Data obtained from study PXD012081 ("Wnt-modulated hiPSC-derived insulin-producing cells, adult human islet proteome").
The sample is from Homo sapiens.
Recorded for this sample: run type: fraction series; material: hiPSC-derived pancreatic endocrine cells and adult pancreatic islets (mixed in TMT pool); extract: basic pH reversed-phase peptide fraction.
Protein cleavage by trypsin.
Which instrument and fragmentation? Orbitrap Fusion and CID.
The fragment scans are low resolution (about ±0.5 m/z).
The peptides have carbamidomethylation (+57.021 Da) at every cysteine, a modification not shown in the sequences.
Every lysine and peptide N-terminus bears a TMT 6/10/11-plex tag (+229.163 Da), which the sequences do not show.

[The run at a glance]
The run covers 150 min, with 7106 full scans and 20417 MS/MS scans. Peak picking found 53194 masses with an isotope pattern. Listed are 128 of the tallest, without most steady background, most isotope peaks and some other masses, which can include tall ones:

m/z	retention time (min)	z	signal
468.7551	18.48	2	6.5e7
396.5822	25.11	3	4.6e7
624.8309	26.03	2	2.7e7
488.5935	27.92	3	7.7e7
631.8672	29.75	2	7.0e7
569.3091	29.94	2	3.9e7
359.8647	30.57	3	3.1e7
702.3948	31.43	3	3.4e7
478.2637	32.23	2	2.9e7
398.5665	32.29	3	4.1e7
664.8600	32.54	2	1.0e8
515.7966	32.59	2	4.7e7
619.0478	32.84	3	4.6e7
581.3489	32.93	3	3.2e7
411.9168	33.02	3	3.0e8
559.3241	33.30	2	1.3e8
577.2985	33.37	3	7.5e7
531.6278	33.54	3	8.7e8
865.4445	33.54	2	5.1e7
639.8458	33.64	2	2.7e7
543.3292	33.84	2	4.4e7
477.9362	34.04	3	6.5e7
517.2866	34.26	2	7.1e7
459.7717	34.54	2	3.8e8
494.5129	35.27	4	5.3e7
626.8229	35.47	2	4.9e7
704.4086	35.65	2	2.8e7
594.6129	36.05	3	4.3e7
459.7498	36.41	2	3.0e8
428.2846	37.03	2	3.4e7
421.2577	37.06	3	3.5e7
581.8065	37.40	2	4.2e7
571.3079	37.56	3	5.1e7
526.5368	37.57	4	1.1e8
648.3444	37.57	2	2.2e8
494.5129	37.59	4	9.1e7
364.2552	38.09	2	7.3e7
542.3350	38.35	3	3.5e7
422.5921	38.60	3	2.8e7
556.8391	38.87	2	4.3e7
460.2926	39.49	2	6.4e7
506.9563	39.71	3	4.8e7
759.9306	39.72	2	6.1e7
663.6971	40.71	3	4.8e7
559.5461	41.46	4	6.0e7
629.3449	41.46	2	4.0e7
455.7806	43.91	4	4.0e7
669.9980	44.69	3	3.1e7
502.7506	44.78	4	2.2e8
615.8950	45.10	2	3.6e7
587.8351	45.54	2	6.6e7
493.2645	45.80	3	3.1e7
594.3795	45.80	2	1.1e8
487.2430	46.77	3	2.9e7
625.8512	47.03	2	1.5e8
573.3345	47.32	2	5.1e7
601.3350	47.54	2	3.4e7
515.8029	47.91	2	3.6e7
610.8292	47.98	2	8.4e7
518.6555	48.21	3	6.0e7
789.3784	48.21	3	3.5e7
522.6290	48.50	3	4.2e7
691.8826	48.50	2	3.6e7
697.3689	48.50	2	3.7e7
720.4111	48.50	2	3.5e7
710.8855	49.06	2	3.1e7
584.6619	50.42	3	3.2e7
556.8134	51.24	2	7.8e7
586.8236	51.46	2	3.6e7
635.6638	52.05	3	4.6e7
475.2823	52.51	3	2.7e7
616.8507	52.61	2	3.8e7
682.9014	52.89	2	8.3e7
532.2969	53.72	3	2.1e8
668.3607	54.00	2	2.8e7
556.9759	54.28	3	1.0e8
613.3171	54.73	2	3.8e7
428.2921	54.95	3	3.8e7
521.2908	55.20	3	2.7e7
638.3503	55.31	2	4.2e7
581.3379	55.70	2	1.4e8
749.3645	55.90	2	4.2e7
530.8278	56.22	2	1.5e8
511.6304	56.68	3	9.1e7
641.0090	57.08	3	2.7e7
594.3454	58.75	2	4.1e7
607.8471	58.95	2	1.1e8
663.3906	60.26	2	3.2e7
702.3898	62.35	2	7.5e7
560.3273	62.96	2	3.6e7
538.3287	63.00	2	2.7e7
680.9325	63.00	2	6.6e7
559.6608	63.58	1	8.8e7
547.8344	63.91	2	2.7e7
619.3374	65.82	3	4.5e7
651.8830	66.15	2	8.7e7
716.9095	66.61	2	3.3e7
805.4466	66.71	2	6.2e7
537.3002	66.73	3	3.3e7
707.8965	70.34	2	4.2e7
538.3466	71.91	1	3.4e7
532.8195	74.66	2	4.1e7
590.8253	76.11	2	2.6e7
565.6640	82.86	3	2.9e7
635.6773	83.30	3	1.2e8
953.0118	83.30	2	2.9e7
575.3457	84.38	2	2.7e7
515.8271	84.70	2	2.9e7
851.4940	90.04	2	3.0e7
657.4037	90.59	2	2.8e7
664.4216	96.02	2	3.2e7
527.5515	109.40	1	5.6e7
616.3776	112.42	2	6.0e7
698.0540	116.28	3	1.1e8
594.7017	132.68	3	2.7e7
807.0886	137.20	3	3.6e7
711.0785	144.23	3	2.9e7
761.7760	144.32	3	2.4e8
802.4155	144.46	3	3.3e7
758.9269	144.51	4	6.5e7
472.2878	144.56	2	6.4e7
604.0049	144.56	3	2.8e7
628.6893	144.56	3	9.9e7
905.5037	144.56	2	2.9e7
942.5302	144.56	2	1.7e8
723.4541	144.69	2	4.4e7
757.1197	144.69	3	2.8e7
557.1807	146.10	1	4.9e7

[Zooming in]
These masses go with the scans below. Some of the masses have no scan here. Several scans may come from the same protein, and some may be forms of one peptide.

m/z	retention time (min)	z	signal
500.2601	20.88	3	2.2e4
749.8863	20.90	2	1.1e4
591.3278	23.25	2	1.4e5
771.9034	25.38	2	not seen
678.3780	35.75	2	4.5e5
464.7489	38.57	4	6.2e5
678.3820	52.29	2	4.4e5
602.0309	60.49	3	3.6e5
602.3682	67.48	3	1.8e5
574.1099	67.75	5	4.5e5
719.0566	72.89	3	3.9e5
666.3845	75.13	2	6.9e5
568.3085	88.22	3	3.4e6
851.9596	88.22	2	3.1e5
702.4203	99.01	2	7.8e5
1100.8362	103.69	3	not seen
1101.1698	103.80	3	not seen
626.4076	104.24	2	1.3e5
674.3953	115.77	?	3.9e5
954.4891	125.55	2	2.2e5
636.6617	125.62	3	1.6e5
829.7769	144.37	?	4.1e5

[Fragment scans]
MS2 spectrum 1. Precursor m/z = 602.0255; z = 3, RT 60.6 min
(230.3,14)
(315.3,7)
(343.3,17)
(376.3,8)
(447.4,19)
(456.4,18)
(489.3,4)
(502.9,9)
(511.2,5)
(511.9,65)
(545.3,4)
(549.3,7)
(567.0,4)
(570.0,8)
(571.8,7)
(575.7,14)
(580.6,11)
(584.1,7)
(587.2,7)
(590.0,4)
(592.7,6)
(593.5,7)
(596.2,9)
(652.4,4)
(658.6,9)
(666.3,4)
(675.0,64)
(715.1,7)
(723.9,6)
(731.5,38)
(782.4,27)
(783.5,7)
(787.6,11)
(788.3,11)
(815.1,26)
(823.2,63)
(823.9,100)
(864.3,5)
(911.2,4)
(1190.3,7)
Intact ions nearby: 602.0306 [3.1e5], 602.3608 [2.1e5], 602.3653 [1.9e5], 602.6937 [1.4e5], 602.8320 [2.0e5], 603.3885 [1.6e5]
Interpretation: ILPNDECKK - very strong
Source protein: Kallikrein-1 (KLK1, P06870)
Matched peaks: a1 315.3, b1 343.3, y1 376.3, y3^2 or b6-H2O^2 447.4, b2 or b6^2 456.4, y4-H2O^2 502.9, y4^2 511.9, precursor-H2O^3 596.2, y7^2 675.0, b8^2 715.1, y8^2 731.5, b5 782.4, b5 isotope 783.5

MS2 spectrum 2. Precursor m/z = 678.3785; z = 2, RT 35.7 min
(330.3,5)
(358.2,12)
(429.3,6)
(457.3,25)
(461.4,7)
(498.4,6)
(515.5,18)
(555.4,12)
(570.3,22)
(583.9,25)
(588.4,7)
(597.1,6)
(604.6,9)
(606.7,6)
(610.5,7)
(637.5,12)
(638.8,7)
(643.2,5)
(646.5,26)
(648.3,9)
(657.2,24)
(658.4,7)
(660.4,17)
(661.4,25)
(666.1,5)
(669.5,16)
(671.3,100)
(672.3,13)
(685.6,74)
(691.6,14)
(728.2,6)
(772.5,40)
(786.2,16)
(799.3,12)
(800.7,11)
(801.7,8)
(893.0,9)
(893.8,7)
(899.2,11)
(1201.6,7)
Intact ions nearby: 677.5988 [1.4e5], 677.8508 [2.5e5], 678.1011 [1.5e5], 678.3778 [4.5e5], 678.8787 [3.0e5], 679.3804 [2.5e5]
Interpretation: GAVLN(deam)GGPPSTR - moderate
Source protein: E3 ubiquitin-protein ligase RNF220 (RNF220, Q5VTB9), if the peptide is right
Matched peaks: a2 330.3, b2 358.2, a3 429.3, b3 457.3, b4 570.3, y6-NH3 597.1, a5 657.2, precursor-H2O^2 669.5, y7 671.3, y7 isotope 672.3, b5 685.6, y8 786.2, b7 799.3, y9 899.2

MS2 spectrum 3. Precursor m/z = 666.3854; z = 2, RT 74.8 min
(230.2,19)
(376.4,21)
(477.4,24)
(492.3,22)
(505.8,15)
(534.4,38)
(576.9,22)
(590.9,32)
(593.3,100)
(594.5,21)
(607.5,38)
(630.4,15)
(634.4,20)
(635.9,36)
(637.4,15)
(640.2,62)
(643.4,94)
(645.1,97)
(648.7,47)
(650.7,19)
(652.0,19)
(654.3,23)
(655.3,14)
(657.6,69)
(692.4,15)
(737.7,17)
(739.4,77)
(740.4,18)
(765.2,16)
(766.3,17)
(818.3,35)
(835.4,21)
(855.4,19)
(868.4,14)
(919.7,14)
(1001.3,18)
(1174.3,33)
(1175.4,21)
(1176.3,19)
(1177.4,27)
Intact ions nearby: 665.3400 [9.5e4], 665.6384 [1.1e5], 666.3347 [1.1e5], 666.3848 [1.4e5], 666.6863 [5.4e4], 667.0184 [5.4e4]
Interpretation: TFDVYTK - very strong
Source protein: Protein SCAI (SCAI, Q8N9R8)
Matched peaks: y1 376.4, y2 477.4, y6-H2O^2 492.3, b3 593.3, b3 isotope 594.5, y3 640.2, precursor-H2O^2 657.6, b4 692.4, y4 739.4, y4 isotope 740.4, b5 855.4, y6 1001.3

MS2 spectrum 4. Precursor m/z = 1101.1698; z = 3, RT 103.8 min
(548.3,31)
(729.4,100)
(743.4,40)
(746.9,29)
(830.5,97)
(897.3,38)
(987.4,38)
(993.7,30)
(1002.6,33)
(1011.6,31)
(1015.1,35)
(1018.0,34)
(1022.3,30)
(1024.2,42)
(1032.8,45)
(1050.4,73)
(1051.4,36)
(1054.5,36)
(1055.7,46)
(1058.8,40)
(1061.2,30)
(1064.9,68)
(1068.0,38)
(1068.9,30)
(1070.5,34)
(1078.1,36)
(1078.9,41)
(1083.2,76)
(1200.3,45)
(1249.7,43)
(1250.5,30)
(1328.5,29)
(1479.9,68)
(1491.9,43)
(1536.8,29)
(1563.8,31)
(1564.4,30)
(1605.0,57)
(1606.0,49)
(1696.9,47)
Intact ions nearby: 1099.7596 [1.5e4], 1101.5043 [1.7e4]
Interpretation: ICPEPASSEQYLCGNDGVTYSSACHLR isolated at M+1 - very strong
Source protein: Follistatin (FST, P19883)
Matched peaks: b4 729.4, y6 743.4, y7 830.5, y17^2 987.4, y8 993.7, b17^2 1054.5, b10 1328.5, y26^2 or y13 1479.9, b11 1491.9, y14 1536.8, b26^2 1563.8, b12 1605.0, b12 isotope 1606.0, y15 1696.9

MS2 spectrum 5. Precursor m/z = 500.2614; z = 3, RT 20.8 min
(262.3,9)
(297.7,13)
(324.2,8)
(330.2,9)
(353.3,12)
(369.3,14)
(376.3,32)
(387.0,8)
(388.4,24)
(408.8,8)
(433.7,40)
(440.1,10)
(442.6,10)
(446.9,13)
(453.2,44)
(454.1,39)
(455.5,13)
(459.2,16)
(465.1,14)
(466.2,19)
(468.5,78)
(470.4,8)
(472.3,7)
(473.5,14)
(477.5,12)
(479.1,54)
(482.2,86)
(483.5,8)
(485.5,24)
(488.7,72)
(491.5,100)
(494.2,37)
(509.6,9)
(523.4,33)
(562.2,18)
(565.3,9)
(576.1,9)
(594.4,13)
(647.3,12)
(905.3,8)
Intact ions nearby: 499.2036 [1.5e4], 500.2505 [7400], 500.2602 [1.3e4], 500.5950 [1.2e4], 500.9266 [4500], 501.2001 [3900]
Interpretation: QM(ox)AAEEAM(ox)K - very strong
Source protein: Double-stranded RNA-specific adenosine deaminase (ADAR, P55265)
Matched peaks: y2^2 262.3, y3^2 297.7, b4^2 324.2, a1 330.2, y1 376.3, b6^2 453.2, b7^2 488.7, precursor-H2O^3 494.2, y2 523.4, b3 576.1, y3 594.4, b4 647.3, b6 905.3

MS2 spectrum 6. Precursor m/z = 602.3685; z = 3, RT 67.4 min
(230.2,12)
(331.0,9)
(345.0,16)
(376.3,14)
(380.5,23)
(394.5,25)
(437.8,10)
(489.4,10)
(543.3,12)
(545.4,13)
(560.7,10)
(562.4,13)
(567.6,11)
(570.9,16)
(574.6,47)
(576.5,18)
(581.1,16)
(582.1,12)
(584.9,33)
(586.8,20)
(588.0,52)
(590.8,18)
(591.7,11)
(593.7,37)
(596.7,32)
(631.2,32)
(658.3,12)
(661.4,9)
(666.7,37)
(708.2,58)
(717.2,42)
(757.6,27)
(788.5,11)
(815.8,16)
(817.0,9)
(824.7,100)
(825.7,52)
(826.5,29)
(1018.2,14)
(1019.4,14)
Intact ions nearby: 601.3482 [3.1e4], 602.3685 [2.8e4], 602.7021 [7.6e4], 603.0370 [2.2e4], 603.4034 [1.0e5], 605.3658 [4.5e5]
Interpretation: KTVSSGELATVVR - very strong
Source protein: Semaphorin-4C (SEMA4C, Q9C0C4)
Matched peaks: b2^2 345.0, y7^2 or b3^2 394.5, b4^2 437.8, y5 545.4, b7^2 574.6, precursor-H2O^3 596.7, b8^2 631.2, y6 658.3, b9^2 666.7, b10-H2O^2 708.2, b10^2 717.2, b11-H2O^2 757.6, b12^2 815.8

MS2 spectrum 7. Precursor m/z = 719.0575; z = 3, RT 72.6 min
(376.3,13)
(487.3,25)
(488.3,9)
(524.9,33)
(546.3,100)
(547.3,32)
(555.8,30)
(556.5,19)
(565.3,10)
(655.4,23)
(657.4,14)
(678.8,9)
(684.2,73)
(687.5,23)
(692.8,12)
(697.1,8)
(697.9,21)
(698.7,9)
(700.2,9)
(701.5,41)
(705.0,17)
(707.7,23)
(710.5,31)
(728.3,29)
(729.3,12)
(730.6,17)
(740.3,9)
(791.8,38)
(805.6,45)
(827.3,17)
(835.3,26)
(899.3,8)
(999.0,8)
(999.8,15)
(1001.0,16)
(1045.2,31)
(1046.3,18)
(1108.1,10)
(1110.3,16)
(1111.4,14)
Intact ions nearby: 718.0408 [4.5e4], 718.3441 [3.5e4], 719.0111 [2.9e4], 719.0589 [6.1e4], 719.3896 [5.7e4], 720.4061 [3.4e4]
Interpretation: SGLP(ox)GAP(ox)GFP(ox)GISGHP(ox)GK - weak
Source protein: Collagen alpha-6(IV) chain (COL4A6, Q14031), if the peptide is right
Matched peaks: y1 376.3, b3 487.3, b3 isotope 488.3, y3 546.3, y3 isotope 547.3, y9^2 555.8, b5 657.4, b6 728.3, b6 isotope 729.3, y5 740.3, b15^2 805.6, y6 827.3, y15^2 835.3, b9 1045.2, b9 isotope 1046.3

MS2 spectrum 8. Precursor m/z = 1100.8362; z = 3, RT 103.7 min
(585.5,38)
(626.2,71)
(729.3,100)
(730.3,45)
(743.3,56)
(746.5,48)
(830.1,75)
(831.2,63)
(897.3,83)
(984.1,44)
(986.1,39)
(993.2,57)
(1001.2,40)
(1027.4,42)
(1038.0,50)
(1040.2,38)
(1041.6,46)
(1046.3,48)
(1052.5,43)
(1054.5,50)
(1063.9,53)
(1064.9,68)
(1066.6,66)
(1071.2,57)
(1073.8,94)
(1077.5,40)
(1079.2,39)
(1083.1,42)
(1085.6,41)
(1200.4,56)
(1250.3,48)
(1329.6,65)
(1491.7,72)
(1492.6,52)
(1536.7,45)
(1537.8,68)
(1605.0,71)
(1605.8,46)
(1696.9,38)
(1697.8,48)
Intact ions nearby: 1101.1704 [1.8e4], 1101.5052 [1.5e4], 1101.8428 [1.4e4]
Interpretation: ICPEPASSEQYLCGNDGVTYSSACHLR - very strong
Source protein: Follistatin (FST, P19883)
Matched peaks: b4 729.3, b4 isotope 730.3, y6 743.3, y7 830.1, b6 897.3, y8 993.2, b17^2 1054.5, b9 1200.4, y11 1250.3, b11 1491.7, b11 isotope 1492.6

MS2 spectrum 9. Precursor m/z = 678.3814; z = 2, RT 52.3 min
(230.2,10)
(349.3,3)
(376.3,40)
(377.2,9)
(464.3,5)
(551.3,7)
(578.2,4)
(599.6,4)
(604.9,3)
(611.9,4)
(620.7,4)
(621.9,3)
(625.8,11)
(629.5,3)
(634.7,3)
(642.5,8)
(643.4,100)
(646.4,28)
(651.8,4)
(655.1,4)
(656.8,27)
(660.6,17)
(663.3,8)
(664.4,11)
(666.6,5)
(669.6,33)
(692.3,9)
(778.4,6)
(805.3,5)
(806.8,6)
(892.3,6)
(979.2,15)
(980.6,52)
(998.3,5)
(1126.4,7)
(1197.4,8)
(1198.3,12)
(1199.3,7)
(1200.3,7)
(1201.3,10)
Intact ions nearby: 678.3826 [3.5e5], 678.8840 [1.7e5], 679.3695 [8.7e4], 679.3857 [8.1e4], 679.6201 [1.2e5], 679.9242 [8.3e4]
Interpretation: FSSINSDK - very strong
Source protein: Synergin gamma (SYNRG, Q9UMZ2)
Matched peaks: a1 349.3, y1 376.3, b1 377.2, b2 464.3, b3 551.3, y3 578.2, b4-H2O 646.4, b4 664.4, precursor-H2O^2 669.6, y4 692.3, b5 778.4, y5 805.3, b7 980.6

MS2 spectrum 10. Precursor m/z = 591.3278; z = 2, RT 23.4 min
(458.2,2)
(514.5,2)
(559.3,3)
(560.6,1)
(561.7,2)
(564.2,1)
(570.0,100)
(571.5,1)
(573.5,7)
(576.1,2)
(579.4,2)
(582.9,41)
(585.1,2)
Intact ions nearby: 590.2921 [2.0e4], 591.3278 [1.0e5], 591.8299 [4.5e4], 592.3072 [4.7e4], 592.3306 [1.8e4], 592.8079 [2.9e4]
Interpretation: no confident match

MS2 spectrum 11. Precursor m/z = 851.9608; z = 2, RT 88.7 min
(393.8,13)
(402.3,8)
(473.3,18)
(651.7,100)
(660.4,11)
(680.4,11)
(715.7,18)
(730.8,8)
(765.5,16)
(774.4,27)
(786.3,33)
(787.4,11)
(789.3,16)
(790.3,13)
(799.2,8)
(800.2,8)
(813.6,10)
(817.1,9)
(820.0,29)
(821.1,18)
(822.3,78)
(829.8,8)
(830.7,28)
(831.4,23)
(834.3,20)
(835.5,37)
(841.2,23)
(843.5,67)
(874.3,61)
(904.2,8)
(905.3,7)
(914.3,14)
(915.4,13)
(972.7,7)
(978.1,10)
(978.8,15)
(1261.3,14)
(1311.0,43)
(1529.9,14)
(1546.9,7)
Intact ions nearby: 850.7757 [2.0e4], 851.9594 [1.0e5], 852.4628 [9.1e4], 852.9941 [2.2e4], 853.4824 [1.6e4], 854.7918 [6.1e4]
Interpretation: GDAAVRDELMAAVR - strong
Source protein: 26S proteasome non-ATPase regulatory subunit 6 (PSMD6, Q15008)
Matched peaks: b2 402.3, b3 473.3, y12^2 651.7, y6 660.4, y7 789.3, b6 799.2, y8 904.2, b7 914.3

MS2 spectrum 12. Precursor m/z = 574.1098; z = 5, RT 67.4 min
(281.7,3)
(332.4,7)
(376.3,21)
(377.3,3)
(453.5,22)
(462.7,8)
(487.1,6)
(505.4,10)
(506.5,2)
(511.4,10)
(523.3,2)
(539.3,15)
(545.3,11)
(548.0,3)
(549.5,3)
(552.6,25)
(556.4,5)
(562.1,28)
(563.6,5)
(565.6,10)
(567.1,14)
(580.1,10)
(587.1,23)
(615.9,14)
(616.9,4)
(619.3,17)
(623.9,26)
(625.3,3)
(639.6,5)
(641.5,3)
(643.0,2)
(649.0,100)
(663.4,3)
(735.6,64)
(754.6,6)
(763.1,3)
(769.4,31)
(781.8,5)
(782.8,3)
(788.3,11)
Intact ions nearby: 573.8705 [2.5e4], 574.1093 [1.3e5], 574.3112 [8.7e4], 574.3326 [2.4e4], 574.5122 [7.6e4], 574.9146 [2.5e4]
Interpretation: EALEHKDREDYVPYTGEK - strong
Source protein: Tropomodulin-3 (TMOD3, Q9NYL9)
Matched peaks: y3^2 281.7, y4^2 332.4, y1 376.3, y1 isotope 377.3, y2 505.4, y2 isotope 506.5, y3-NH3 545.3, b11^3 615.9, b12^3 649.0, y4 663.4, b14^3 735.6, b15^3 769.4, b16^3 788.3

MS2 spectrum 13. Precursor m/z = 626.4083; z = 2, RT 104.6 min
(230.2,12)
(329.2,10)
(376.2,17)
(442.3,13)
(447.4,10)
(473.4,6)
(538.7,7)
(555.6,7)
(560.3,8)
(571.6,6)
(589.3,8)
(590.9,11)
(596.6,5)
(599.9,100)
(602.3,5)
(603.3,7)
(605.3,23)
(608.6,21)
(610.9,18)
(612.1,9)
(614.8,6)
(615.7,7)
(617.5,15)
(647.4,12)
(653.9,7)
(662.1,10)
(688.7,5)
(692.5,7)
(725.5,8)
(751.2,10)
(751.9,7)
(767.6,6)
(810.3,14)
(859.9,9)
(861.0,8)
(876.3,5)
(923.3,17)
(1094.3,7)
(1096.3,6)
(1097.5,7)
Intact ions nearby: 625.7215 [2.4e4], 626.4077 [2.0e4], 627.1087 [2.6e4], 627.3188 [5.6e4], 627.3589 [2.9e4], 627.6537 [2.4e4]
Interpretation: VLYSLAK - very strong
Source protein: Double-stranded RNA-specific adenosine deaminase (ADAR, P55265)
Matched peaks: b1 329.2, y1 376.2, b2 442.3, y2 447.4, y3 560.3, b3 605.3, precursor-H2O^2 617.5, y4 647.4, b4 692.5, y5 810.3

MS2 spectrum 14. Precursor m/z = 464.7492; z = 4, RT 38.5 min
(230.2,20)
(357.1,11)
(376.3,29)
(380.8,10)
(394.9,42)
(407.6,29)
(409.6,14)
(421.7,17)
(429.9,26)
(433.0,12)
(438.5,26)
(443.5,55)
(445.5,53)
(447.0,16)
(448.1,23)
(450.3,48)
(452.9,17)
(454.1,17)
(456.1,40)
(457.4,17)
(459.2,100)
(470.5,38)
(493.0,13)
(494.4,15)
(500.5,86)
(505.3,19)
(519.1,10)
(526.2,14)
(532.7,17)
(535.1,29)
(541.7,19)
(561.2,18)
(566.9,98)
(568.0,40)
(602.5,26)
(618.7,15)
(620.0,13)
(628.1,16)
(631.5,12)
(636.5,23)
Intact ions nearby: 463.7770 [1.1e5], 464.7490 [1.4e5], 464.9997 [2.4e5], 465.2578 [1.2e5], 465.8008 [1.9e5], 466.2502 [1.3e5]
Interpretation: RESGEEFRMEK - very strong
Source protein: Alpha-2-macroglobulin receptor-associated protein (LRPAP1, P30533)
Matched peaks: y1 376.3, b5^2 394.9, b6^2 459.2, y5^2 470.5, y2 505.3, b7^2 532.7, y6^2 535.1, b3 602.5, y8^2 628.1, y3 636.5

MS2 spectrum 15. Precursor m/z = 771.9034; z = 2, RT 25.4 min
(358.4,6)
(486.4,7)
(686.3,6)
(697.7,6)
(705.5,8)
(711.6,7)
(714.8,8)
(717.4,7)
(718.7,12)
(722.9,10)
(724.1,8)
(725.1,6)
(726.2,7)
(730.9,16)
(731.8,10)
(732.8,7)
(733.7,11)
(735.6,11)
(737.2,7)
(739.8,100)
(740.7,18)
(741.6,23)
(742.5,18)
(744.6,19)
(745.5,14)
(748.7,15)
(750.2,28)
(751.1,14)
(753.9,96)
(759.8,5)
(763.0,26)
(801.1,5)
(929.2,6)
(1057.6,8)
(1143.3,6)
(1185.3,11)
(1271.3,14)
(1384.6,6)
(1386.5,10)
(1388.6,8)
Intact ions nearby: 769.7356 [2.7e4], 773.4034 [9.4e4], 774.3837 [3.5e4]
Interpretation: QQQQSGAWGAPR - very strong
Source protein: Leucine-rich repeat and calponin homology domain-containing protein 4 (LRCH4, O75427)
Matched peaks: b1 358.4, b2 486.4, precursor-H2O^2 763.0, y10 1057.6

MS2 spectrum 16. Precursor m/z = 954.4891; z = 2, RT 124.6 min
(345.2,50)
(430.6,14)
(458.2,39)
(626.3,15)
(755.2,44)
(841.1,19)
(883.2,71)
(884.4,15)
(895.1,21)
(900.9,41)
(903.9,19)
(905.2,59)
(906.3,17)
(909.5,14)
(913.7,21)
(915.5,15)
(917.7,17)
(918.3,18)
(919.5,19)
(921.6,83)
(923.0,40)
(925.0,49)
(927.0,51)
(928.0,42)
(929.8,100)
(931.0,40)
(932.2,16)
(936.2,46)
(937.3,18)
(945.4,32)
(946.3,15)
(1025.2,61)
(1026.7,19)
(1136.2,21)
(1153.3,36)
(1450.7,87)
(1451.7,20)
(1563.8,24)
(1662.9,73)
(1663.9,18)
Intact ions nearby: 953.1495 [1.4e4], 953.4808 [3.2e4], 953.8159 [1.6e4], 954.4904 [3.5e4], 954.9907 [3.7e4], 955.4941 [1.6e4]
Interpretation: DLPAEQPGSFLYDAR - very strong
Source protein: Semaphorin-4C (SEMA4C, Q9C0C4)
Matched peaks: b1 345.2, b2 458.2, b4 626.3, b5 755.2, b6 883.2, b6 isotope 884.4, precursor-H2O^2 945.4, y9 1025.2, y10 1153.3, y13 1450.7, y13 isotope 1451.7, y14 1563.8, b13 1662.9, b13 isotope 1663.9

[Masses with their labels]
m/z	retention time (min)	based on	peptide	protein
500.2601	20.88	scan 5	QM(ox)AAEEAM(ox)K	ADAR
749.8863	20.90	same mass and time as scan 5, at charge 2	QM(ox)AAEEAM(ox)K	ADAR
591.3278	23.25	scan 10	unlabelled	-
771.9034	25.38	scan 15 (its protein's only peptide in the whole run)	QQQQSGAWGAPR	LRCH4 (rests on one peptide)
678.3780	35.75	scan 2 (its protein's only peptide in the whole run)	GAVLN(deam)GGPPSTR (uncertain)	RNF220, if the peptide is right (rests on one peptide)
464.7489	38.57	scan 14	RESGEEFRMEK	LRPAP1
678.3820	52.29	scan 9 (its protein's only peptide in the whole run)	FSSINSDK	SYNRG (rests on one peptide)
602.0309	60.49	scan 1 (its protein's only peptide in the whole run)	ILPNDECKK	KLK1 (rests on one peptide)
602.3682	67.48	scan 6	KTVSSGELATVVR	SEMA4C
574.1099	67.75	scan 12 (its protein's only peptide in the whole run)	EALEHKDREDYVPYTGEK	TMOD3 (rests on one peptide)
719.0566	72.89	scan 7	SGLP(ox)GAP(ox)GFP(ox)GISGHP(ox)GK (only a guess)	COL4A6, if the peptide is right
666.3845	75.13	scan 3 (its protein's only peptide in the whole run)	TFDVYTK	SCAI (rests on one peptide)
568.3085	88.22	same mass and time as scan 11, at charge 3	GDAAVRDELMAAVR	PSMD6
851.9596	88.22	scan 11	GDAAVRDELMAAVR	PSMD6
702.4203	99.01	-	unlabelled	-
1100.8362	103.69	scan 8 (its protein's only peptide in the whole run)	ICPEPASSEQYLCGNDGVTYSSACHLR	FST (rests on one peptide)
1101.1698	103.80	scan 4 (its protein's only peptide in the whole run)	ICPEPASSEQYLCGNDGVTYSSACHLR isolated at M+1	FST (rests on one peptide)
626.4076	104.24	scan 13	VLYSLAK	ADAR
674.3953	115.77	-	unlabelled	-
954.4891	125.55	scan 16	DLPAEQPGSFLYDAR	SEMA4C
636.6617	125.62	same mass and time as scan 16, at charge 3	DLPAEQPGSFLYDAR	SEMA4C
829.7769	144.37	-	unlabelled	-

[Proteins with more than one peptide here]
- Scans 5 and 13: 2 peptides of Double-stranded RNA-specific adenosine deaminase (ADAR, P55265). These scans cover residues 175-181 and 670-678 of its 1226 residues.
- Scans 6 and 16: 2 peptides of Semaphorin-4C (SEMA4C, Q9C0C4). These scans cover residues 31-43 and 594-608 of its 833 residues.